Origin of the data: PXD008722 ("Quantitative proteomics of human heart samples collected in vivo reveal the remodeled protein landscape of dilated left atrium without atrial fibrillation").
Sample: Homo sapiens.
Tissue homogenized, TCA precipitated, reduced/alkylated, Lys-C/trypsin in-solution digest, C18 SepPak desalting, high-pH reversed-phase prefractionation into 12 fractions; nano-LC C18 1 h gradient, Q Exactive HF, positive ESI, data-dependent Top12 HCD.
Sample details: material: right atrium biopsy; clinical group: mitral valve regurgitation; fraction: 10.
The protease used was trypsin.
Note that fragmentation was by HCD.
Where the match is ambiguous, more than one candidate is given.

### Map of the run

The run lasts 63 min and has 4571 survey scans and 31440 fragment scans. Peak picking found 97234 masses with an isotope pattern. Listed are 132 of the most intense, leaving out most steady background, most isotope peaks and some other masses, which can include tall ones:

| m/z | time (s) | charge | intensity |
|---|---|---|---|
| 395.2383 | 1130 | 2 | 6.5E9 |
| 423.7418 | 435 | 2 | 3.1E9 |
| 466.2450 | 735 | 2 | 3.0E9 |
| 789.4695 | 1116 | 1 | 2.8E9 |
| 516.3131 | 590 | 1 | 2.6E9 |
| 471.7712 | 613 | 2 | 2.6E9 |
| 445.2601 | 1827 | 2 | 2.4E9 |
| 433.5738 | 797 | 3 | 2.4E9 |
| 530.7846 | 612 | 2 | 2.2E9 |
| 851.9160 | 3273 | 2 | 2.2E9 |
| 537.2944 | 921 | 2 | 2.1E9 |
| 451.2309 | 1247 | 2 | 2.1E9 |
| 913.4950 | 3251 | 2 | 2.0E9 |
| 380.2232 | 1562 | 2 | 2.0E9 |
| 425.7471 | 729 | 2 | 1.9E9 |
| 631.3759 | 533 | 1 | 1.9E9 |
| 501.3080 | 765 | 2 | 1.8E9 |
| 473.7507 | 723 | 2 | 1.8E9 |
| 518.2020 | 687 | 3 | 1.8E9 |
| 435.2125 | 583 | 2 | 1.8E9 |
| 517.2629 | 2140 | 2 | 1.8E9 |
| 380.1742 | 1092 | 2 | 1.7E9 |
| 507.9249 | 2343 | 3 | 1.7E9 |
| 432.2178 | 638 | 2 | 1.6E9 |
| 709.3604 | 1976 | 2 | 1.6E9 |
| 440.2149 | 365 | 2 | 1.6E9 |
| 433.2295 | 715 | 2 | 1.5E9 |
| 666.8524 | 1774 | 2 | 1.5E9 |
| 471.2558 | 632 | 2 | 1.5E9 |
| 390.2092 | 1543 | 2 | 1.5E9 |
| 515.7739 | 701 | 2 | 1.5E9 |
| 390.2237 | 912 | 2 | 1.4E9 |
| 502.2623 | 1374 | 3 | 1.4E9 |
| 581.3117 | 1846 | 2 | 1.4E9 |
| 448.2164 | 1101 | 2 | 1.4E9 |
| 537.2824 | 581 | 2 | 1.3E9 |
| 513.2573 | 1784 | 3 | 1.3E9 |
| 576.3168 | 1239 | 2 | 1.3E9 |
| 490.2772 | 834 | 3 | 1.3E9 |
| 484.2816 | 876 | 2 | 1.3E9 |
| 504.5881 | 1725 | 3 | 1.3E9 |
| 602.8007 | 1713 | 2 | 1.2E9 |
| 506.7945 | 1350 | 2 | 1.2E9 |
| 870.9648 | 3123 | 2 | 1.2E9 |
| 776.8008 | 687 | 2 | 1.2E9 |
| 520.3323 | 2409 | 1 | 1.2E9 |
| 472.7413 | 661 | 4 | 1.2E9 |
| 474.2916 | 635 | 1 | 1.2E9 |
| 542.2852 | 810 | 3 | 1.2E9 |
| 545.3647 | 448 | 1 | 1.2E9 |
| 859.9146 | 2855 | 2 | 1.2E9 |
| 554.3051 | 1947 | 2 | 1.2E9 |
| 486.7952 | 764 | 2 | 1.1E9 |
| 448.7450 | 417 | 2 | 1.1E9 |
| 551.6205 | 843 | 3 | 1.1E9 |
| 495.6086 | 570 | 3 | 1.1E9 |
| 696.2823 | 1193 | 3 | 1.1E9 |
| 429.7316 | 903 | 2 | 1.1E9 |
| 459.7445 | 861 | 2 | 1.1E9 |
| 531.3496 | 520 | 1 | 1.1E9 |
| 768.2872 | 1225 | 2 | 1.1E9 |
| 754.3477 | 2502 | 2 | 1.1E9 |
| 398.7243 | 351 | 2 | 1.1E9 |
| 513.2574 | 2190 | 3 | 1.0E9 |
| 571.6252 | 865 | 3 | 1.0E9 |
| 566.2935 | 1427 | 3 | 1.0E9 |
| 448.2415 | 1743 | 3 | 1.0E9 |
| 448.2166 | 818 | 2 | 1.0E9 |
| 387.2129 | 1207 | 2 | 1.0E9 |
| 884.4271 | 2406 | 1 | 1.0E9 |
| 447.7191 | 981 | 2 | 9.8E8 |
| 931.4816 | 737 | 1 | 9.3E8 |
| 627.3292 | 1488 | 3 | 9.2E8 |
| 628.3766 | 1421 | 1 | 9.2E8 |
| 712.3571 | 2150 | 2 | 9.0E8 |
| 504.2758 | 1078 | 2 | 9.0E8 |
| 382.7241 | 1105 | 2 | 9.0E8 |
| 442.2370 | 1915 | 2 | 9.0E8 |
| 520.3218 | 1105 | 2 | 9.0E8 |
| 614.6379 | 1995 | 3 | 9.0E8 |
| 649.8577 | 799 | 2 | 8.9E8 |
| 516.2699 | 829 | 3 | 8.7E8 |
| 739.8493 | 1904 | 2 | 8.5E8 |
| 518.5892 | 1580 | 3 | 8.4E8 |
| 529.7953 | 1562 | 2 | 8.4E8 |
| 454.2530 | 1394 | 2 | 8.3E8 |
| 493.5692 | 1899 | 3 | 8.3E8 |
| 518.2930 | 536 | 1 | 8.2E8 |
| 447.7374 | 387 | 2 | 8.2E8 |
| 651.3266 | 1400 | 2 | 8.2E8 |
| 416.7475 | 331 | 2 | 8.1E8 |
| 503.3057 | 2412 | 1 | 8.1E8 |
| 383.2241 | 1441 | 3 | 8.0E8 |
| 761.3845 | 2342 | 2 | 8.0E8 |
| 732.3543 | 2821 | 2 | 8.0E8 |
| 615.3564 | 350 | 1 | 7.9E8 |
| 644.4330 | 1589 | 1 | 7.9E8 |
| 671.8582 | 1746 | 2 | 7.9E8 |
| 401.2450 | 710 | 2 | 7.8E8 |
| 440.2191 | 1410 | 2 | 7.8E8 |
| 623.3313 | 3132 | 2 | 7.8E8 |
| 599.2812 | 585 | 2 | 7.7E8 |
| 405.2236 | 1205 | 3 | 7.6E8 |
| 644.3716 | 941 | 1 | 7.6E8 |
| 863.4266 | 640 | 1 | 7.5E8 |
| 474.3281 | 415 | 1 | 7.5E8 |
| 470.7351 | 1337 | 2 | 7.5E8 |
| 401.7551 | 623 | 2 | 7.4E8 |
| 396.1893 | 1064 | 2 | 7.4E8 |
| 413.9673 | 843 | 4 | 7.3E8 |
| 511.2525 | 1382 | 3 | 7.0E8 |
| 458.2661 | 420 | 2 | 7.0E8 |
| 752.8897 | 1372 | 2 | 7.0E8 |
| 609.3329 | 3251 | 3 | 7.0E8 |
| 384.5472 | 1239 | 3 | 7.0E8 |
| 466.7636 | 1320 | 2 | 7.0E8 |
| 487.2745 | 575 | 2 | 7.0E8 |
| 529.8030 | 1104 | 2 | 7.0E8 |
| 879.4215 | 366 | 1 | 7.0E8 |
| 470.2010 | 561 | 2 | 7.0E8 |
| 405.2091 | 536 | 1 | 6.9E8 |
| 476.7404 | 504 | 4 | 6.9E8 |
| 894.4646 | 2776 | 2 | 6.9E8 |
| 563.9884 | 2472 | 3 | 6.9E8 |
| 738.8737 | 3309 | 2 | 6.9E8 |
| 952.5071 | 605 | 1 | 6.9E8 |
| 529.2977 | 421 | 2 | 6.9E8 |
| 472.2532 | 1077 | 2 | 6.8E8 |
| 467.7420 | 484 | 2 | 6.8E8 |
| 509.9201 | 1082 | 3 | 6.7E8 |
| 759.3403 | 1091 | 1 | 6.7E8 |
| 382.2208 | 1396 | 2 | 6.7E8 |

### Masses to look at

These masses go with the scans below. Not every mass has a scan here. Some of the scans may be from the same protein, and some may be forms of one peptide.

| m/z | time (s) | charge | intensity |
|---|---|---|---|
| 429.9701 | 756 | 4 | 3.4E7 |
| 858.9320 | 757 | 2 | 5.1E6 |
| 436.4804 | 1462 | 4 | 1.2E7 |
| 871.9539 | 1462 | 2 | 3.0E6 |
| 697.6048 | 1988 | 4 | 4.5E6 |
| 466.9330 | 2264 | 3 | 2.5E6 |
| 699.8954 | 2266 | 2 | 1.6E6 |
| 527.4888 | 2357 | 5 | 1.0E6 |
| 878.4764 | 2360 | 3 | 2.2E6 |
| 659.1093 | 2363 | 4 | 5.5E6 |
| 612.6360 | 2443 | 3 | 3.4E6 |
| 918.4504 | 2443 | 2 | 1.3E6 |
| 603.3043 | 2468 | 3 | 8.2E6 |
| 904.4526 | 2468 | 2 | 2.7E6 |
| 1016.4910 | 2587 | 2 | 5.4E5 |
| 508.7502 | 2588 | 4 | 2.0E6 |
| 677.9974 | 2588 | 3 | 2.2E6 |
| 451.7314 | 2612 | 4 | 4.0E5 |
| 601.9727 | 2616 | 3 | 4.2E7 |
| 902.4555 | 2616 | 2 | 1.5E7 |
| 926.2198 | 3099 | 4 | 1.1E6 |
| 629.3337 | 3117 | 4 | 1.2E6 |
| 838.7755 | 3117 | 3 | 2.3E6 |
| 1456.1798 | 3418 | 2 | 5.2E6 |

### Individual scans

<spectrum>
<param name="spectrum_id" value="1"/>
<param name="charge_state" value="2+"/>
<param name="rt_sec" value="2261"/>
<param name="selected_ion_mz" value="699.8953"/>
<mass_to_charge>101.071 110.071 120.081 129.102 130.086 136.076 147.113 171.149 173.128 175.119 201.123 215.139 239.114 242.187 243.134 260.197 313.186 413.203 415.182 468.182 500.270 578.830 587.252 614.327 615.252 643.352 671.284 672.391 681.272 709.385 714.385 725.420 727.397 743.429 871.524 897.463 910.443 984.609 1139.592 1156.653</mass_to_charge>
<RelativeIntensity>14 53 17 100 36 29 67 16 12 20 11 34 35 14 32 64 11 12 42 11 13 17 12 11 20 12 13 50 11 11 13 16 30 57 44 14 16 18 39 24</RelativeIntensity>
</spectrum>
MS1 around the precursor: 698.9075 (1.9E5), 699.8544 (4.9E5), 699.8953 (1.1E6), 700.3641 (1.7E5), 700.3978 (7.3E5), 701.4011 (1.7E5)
Marked peaks: [(129.10, "y1-H2O"), (130.09, "y1-NH3"), (147.11, "y1"), (173.13, "internal-SL-CO"), (201.12, "internal-SL"), (215.14, "a2"), (242.19, "y2-H2O"), (243.13, "b2"), (260.20, "y2"), (413.20, "internal-PSLD"), (415.18, "b4"), (578.83, "y11++"), (643.35, "y12++"), (672.39, "y6"), (709.39, "b7-H2O"), (725.42, "y7-H2O"), (727.40, "b7"), (743.43, "y7"), (871.52, "y8"), (984.61, "y9"), (1139.59, "b11"), (1156.65, "y11")]
Peptide candidates: {"LEGDIKAPSLDIK": "99%"}
From: Neuroblast differentiation-associated protein AHNAK (AHNAK, Q09666)

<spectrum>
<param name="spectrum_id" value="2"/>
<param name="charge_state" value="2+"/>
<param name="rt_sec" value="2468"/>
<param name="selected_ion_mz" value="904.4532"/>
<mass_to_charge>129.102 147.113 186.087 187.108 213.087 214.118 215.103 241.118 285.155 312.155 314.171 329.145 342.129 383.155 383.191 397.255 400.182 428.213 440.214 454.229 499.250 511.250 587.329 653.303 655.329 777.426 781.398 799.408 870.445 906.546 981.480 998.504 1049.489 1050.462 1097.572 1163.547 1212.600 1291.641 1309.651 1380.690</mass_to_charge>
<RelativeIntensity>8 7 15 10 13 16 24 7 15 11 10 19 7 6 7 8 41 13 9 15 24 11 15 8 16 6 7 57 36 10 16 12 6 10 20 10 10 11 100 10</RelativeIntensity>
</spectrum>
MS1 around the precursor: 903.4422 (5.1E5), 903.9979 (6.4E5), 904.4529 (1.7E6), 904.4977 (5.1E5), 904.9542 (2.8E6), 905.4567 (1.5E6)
Marked peaks: [(129.10, "y1-H2O"), (147.11, "y1"), (186.09, "internal-NA"), (187.11, "a2"), (213.09, "internal-PD"), (214.12, "internal-VN"), (215.10, "b2"), (285.16, "internal-VNA"), (312.16, "internal-PDV"), (314.17, "b3"), (329.15, "internal-DVN"), (383.19, "internal-APDV"), (397.26, "y3"), (400.18, "internal-DVNA"), (428.21, "b4"), (440.21, "internal-PDVQ"), (499.25, "b5"), (511.25, "internal-PDVQA"), (587.33, "y4"), (653.30, "internal-PDW[+3.9949]HL"), (655.33, "y11++"), (781.40, "y6-H2O"), (799.41, "y6"), (870.45, "y7"), (981.48, "y8-NH3"), (998.50, "y8"), (1097.57, "y9"), (1212.60, "y10"), (1291.64, "y11-H2O"), (1309.65, "y11"), (1380.69, "y12")]
Peptide candidates: {"VDVNAPDVQAPDW[+3.9949]HLK": "90%"}
From: Neuroblast differentiation-associated protein AHNAK (AHNAK, Q09666)

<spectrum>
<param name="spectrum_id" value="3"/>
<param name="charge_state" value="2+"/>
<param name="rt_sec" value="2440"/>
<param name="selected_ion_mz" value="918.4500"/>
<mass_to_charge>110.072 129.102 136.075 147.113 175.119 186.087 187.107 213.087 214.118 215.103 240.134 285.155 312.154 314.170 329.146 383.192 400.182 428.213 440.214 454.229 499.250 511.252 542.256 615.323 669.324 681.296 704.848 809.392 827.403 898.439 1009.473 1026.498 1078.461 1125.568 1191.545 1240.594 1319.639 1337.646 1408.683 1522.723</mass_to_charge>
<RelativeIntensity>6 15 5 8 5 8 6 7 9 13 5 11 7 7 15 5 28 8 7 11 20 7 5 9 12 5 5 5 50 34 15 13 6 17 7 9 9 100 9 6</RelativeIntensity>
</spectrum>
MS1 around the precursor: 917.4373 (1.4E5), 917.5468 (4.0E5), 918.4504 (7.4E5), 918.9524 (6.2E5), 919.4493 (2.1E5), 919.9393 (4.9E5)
Against scan 2, this peptide measures about 27.99 Da heavier. Recurring here: scan 2's b2, b3, b4, b5 and y1. Moved by the same mass: that scan's y4 to 615.32, y6 to 827.40, y7 to 898.44, y8 to 1026.50, y9 to 1125.57.
Marked peaks: [(110.07, "imm. H"), (129.10, "y1-H2O"), (147.11, "y1"), (186.09, "internal-NA"), (187.11, "a2"), (213.09, "internal-PD"), (214.12, "internal-VN"), (215.10, "b2"), (285.16, "internal-VNA"), (312.15, "internal-PDV"), (314.17, "b3"), (329.15, "internal-DVN"), (383.19, "internal-APDV"), (400.18, "internal-DVNA"), (428.21, "b4"), (440.21, "internal-PDVQ"), (499.25, "b5"), (511.25, "internal-PDVQA"), (615.32, "y4"), (669.32, "y11++"), (681.30, "internal-PDW[+31.9898]HL"), (704.85, "y12++"), (809.39, "y6-H2O"), (827.40, "y6"), (898.44, "y7"), (1009.47, "y8-NH3"), (1026.50, "y8"), (1125.57, "y9"), (1240.59, "y10"), (1319.64, "y11-H2O"), (1337.65, "y11"), (1408.68, "y12"), (1522.72, "y13")]
Peptide candidates: {"VDVNAPDVQAPDW[+31.9898]HLK": "85%"}
From: Neuroblast differentiation-associated protein AHNAK (AHNAK, Q09666)

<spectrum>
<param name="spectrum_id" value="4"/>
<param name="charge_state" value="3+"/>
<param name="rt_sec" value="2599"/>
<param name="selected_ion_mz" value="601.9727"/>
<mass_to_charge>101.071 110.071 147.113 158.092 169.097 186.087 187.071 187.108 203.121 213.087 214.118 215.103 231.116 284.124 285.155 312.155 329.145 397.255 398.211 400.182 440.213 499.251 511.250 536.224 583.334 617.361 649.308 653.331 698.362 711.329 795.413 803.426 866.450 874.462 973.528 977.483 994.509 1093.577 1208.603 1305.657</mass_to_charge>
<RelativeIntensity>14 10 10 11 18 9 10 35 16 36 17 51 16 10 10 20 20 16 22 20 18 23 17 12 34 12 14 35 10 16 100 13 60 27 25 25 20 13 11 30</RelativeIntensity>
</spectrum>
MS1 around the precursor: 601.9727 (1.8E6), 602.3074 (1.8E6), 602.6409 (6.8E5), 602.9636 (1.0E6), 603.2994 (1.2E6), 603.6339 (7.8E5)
Compared with scan 2, this peptide measures about 4.00 Da lighter. The peaks in common include that scan's b2, b5, y1 and y3. Shifted by that mass: scan 2's y4 to 583.33, y6 to 795.41, y7 to 866.45, y8 to 994.51, y9 to 1093.58.
Marked peaks: [(101.07, "imm. Q"), (110.07, "imm. H"), (147.11, "y1"), (158.09, "internal-NA-CO"), (169.10, "internal-AP"), (186.09, "internal-NA"), (187.11, "a2"), (213.09, "internal-PD"), (214.12, "internal-VN"), (215.10, "b2"), (284.12, "internal-APD"), (285.16, "internal-VNA"), (312.16, "internal-PDV"), (329.15, "internal-DVN"), (397.26, "y3"), (398.21, "y6++"), (400.18, "internal-DVNA"), (440.21, "internal-PDVQ"), (499.25, "b5"), (511.25, "internal-PDVQA"), (536.22, "internal-PDWH"), (583.33, "y4"), (649.31, "internal-PDWHL"), (653.33, "y11++"), (698.36, "y5"), (711.33, "b7"), (795.41, "y6"), (866.45, "y7"), (977.48, "y8-NH3"), (994.51, "y8"), (1093.58, "y9"), (1208.60, "y10"), (1305.66, "y11")]
Peptide candidates: {"VDVNAPDVQAPDWHLK": "99%"}
From: Neuroblast differentiation-associated protein AHNAK (AHNAK, Q09666)

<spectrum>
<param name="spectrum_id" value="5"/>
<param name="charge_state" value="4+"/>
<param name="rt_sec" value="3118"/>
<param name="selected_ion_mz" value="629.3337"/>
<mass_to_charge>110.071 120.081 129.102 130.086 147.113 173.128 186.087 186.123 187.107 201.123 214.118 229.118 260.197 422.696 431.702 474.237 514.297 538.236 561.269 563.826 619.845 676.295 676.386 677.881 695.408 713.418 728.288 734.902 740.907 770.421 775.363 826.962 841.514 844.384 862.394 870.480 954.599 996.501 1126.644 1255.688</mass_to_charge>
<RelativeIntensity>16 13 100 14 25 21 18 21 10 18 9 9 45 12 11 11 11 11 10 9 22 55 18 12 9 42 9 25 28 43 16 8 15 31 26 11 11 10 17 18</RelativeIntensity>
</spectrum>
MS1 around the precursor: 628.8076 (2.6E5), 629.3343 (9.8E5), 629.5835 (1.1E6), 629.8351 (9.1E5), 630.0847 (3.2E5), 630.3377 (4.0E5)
Marked peaks: [(129.10, "y1-H2O"), (130.09, "y1-NH3"), (147.11, "y1"), (173.13, "internal-SL-CO"), (186.09, "internal-AN"), (186.12, "internal-KG"), (187.11, "internal-VS"), (201.12, "internal-SL"), (214.12, "internal-NV"), (229.12, "internal-EV"), (260.20, "y2"), (422.70, "b8-H2O++"), (431.70, "b8++"), (561.27, "b5"), (563.83, "y11++"), (676.30, "b6"), (677.88, "y13++"), (695.41, "y7-H2O"), (713.42, "y7"), (734.90, "y14++"), (770.42, "y15++"), (775.36, "b7"), (826.96, "y16++"), (841.51, "y8"), (844.38, "b8-H2O"), (862.39, "b8"), (870.48, "y17++"), (954.60, "y9"), (1126.64, "y11"), (1255.69, "y12")]
Peptide candidates: {"M[+15.9949]KGEVDVSLANVEGDLKGPALDIK": "99%"}
From: Neuroblast differentiation-associated protein AHNAK (AHNAK, Q09666)

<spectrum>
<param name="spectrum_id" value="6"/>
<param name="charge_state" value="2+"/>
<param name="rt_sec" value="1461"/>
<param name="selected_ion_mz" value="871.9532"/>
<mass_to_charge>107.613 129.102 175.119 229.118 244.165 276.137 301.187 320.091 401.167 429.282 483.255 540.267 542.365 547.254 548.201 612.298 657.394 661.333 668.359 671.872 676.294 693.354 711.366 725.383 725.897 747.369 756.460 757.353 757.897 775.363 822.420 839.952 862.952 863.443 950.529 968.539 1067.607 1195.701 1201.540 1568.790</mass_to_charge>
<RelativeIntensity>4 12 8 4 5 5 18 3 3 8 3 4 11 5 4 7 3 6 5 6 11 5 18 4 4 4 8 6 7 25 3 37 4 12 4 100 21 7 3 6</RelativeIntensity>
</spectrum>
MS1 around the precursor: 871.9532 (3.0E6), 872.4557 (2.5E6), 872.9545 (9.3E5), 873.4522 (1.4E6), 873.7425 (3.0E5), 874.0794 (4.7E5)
Marked peaks: [(129.10, "y1-H2O"), (229.12, "b2"), (244.17, "y2"), (276.14, "internal-M[+15.9949]K"), (301.19, "y3"), (320.09, "internal-GDM[+15.9949]"), (401.17, "b4"), (429.28, "y4"), (540.27, "internal-PDVDI"), (542.37, "y5"), (548.20, "b5"), (612.30, "b6-CH4SO"), (657.39, "y6"), (668.36, "internal-PDVDIK"), (671.87, "y12++"), (676.29, "b6"), (711.37, "b7-CH4SO"), (725.90, "y14-CH4SO++"), (747.37, "a7"), (756.46, "y7"), (757.35, "b7-H2O"), (757.90, "y14++"), (775.36, "b7"), (822.42, "y15++"), (839.95, "p-CH4SO++"), (862.95, "p-H2O++"), (863.44, "p-NH3++"), (950.53, "y9-H2O"), (968.54, "y9"), (1067.61, "y10"), (1195.70, "y11"), (1201.54, "b11")]
Peptide candidates: {"VEGDM[+15.9949]KVPDVDIKGPK": "99%"}
From: Neuroblast differentiation-associated protein AHNAK (AHNAK, Q09666)

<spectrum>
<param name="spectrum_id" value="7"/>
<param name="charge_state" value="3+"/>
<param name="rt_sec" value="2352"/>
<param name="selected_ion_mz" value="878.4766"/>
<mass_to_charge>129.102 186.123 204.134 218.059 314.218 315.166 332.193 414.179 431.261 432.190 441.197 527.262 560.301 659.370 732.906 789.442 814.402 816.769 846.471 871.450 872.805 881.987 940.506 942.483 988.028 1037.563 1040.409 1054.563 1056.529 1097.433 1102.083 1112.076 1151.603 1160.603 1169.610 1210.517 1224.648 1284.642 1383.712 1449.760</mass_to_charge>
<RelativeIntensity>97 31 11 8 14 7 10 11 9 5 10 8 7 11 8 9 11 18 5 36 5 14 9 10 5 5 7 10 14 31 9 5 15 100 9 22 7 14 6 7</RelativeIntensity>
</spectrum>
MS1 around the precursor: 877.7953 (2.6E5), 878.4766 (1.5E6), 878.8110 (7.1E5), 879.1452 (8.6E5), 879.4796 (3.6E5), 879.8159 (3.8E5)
Marked peaks: [(129.10, "y1-H2O"), (186.12, "b2"), (204.13, "y2"), (314.22, "b3"), (315.17, "y3-NH3"), (332.19, "y3"), (431.26, "y4"), (441.20, "internal-PDID"), (560.30, "y5"), (659.37, "y6"), (732.91, "b14++"), (789.44, "b15++"), (816.77, "y23+++"), (846.47, "b16++"), (871.45, "y8"), (872.81, "p-NH3+++"), (881.99, "b17++"), (940.51, "y18++"), (942.48, "y9"), (988.03, "b19++"), (1037.56, "b20++"), (1054.56, "y20++"), (1056.53, "y10"), (1102.08, "b21++"), (1112.08, "y21++"), (1160.60, "y22++"), (1169.61, "y11"), (1224.65, "y23++"), (1284.64, "y12"), (1383.71, "y13")]
Peptide candidates: {"GKKPDIDITGPKVDINAPDVEVQGK": "99%"}
From: Neuroblast differentiation-associated protein AHNAK (AHNAK, Q09666)

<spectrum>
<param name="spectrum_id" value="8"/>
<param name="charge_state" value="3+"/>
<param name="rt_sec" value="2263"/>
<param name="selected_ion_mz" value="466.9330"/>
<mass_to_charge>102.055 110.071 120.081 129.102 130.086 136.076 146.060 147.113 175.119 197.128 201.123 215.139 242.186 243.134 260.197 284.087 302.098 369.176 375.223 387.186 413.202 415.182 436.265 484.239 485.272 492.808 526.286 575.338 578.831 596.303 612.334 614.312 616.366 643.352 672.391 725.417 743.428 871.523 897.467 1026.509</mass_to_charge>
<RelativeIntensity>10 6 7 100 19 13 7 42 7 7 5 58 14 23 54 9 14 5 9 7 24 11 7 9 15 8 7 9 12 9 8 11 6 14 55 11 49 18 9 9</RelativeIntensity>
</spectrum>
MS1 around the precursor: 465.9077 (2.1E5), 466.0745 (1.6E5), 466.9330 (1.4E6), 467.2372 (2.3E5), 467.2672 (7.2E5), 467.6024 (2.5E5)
Same neutral mass as scan 1, in a different charge state and at about the same time. The peaks in common include scan 1's b4, y1, y2, y6, y7, y8, y11++ and y12++.
Marked peaks: [(102.06, "imm. E"), (129.10, "y1-H2O"), (130.09, "y1-NH3"), (147.11, "y1"), (201.12, "internal-SL"), (215.14, "a2"), (242.19, "y2-H2O"), (243.13, "b2"), (260.20, "y2"), (284.09, "internal-EGD-H2O"), (302.10, "internal-EGD"), (375.22, "y3"), (387.19, "a4"), (413.20, "internal-PSLD"), (415.18, "b4"), (436.27, "y8++"), (492.81, "y9++"), (526.29, "internal-PSLDI"), (575.34, "y5"), (578.83, "y11++"), (643.35, "y12++"), (672.39, "y6"), (725.42, "y7-H2O"), (743.43, "y7"), (871.52, "y8")]
Peptide candidates: {"LEGDIKAPSLDIK": "99%"}
From: Neuroblast differentiation-associated protein AHNAK (AHNAK, Q09666)

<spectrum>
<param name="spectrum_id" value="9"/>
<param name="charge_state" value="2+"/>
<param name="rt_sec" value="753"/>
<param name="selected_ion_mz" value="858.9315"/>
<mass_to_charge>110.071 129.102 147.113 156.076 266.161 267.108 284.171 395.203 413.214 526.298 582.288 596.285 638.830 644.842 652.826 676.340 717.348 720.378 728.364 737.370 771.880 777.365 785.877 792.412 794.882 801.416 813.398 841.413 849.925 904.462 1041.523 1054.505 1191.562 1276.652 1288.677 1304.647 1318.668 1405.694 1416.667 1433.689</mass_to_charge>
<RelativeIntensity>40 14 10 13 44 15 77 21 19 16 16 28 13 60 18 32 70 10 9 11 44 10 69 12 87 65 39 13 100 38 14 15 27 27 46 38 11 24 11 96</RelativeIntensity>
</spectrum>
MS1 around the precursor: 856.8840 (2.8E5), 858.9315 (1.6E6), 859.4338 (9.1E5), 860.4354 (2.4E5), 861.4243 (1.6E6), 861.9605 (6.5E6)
Marked peaks: [(110.07, "imm. H"), (129.10, "y1-H2O"), (147.11, "y1"), (266.16, "y2-H2O"), (267.11, "internal-EH"), (284.17, "y2"), (395.20, "y3-H2O"), (413.21, "y3"), (526.30, "y4"), (596.29, "b11++"), (652.83, "b12++"), (676.34, "b6"), (717.35, "b13++"), (720.38, "y6"), (777.37, "b14-NH3++"), (785.88, "b14++"), (792.41, "y14-H2O++"), (801.42, "y14++"), (813.40, "b7"), (849.93, "p-H2O++"), (904.46, "y8"), (1041.52, "y9"), (1054.51, "b10"), (1191.56, "b11"), (1276.65, "a12"), (1304.65, "b12"), (1405.69, "a13"), (1416.67, "b13-NH3"), (1433.69, "b13")]
Peptide candidates: {"DSFGIRHPSGHLEHK": "98%"}
From: Alpha-aminoadipic semialdehyde synthase, mitochondrial (AASS, Q9UDR5)

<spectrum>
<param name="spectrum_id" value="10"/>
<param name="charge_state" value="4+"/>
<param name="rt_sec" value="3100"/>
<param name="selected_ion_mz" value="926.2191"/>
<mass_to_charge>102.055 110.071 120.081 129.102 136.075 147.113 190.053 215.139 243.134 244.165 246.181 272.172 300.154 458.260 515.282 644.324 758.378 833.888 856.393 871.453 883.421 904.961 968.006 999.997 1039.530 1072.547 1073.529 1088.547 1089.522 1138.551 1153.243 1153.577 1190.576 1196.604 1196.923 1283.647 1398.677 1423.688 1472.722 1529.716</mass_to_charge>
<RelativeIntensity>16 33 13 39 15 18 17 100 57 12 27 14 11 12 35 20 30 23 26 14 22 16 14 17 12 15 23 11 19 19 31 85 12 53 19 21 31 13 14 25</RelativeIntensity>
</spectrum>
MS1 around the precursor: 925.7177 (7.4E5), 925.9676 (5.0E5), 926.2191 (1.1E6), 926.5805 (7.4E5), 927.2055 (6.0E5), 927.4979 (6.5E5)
Marked peaks: [(102.06, "imm. E"), (110.07, "imm. H"), (129.10, "y1-H2O"), (147.11, "y1"), (215.14, "a2"), (243.13, "b2"), (246.18, "y2"), (300.15, "b3"), (458.26, "y4"), (515.28, "y5"), (644.32, "y6"), (833.89, "y15++"), (871.45, "y8"), (883.42, "y16++"), (968.01, "b19++"), (1089.52, "y20++"), (1153.24, "y33+++"), (1153.58, "y33+++ isotope"), (1196.60, "y11"), (1283.65, "y12"), (1398.68, "y13"), (1529.72, "y14")]
Peptide candidates: {"LEGGEVDLKGPKVEAPSLDVHMDSPDINIEGPDVK selected as M+2": "90%"}
From: Neuroblast differentiation-associated protein AHNAK (AHNAK, Q09666)

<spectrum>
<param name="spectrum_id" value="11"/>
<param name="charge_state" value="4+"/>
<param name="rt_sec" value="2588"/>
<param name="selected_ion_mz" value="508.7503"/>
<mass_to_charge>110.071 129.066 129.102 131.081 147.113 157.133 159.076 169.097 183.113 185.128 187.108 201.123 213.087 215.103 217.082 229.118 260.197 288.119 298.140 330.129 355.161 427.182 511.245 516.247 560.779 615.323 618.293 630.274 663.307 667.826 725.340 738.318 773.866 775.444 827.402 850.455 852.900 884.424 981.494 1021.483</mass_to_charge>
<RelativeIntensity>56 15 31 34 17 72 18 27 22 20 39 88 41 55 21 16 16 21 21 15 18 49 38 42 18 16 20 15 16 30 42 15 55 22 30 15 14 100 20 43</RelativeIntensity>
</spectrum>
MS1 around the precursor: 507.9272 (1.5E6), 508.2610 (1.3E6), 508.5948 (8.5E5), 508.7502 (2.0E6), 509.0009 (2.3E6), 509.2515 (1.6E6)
Marked peaks: [(110.07, "imm. H"), (129.10, "y1-H2O"), (131.08, "internal-SA-CO"), (147.11, "y1"), (159.08, "internal-SA"), (169.10, "internal-AP"), (183.11, "internal-IS-H2O"), (187.11, "a2"), (201.12, "internal-IS"), (213.09, "internal-PD"), (215.10, "b2"), (229.12, "internal-DI"), (260.20, "y2"), (330.13, "internal-DVD"), (427.18, "internal-PDVD"), (511.25, "y8++"), (516.25, "y13+++"), (560.78, "y9++"), (615.32, "y4"), (618.29, "y10++"), (663.31, "internal-PDVDVH"), (667.83, "y11++"), (725.34, "y12++"), (773.87, "y13++"), (827.40, "y6"), (852.90, "y15++"), (884.42, "y7"), (1021.48, "y8")]
Peptide candidates: {"VDISAPDVDVHGPDW[+31.9898]HLK": "85%"}
From: Neuroblast differentiation-associated protein AHNAK (AHNAK, Q09666)

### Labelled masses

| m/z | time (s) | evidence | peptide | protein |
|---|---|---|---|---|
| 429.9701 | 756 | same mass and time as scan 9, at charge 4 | DSFGIRHPSGHLEHK | AASS |
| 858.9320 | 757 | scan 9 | DSFGIRHPSGHLEHK | AASS |
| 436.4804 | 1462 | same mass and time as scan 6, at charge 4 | VEGDM[+15.9949]KVPDVDIKGPK | AHNAK |
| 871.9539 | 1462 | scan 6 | VEGDM[+15.9949]KVPDVDIKGPK | AHNAK |
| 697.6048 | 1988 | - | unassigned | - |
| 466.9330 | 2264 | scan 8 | LEGDIKAPSLDIK | AHNAK |
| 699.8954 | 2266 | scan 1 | LEGDIKAPSLDIK | AHNAK |
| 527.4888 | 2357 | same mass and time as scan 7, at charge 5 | GKKPDIDITGPKVDINAPDVEVQGK | AHNAK |
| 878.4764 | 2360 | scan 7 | GKKPDIDITGPKVDINAPDVEVQGK | AHNAK |
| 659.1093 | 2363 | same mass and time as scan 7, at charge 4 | GKKPDIDITGPKVDINAPDVEVQGK | AHNAK |
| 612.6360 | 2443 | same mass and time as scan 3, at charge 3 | VDVNAPDVQAPDW[+31.9898]HLK | AHNAK |
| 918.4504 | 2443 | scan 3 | VDVNAPDVQAPDW[+31.9898]HLK | AHNAK |
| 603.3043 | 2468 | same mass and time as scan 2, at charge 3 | VDVNAPDVQAPDW[+3.9949]HLK | AHNAK |
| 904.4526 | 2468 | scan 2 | VDVNAPDVQAPDW[+3.9949]HLK | AHNAK |
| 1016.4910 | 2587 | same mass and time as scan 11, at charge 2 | VDISAPDVDVHGPDW[+31.9898]HLK | AHNAK |
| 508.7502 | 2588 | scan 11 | VDISAPDVDVHGPDW[+31.9898]HLK | AHNAK |
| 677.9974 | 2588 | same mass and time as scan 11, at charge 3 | VDISAPDVDVHGPDW[+31.9898]HLK | AHNAK |
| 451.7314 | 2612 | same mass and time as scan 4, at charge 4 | VDVNAPDVQAPDWHLK | AHNAK |
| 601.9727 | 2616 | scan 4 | VDVNAPDVQAPDWHLK | AHNAK |
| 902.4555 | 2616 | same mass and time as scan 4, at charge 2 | VDVNAPDVQAPDWHLK | AHNAK |
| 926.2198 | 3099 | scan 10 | LEGGEVDLKGPKVEAPSLDVHMDSPDINIEGPDVK selected as M+2 | AHNAK |
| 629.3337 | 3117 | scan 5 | M[+15.9949]KGEVDVSLANVEGDLKGPALDIK | AHNAK |
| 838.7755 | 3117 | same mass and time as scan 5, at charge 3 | M[+15.9949]KGEVDVSLANVEGDLKGPALDIK | AHNAK |
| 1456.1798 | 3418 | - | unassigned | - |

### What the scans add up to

- Scans 1, 2, 3, 4, 5, 6, 7, 8, 10 and 11: 7 peptides of Neuroblast differentiation-associated protein AHNAK (AHNAK, Q09666). These scans cover residues 1364-1381, 2494-2509, 3116-3131, 3233-3256, 3318-3330, 3373-3397 and 4937-4971 of its 5890 residues.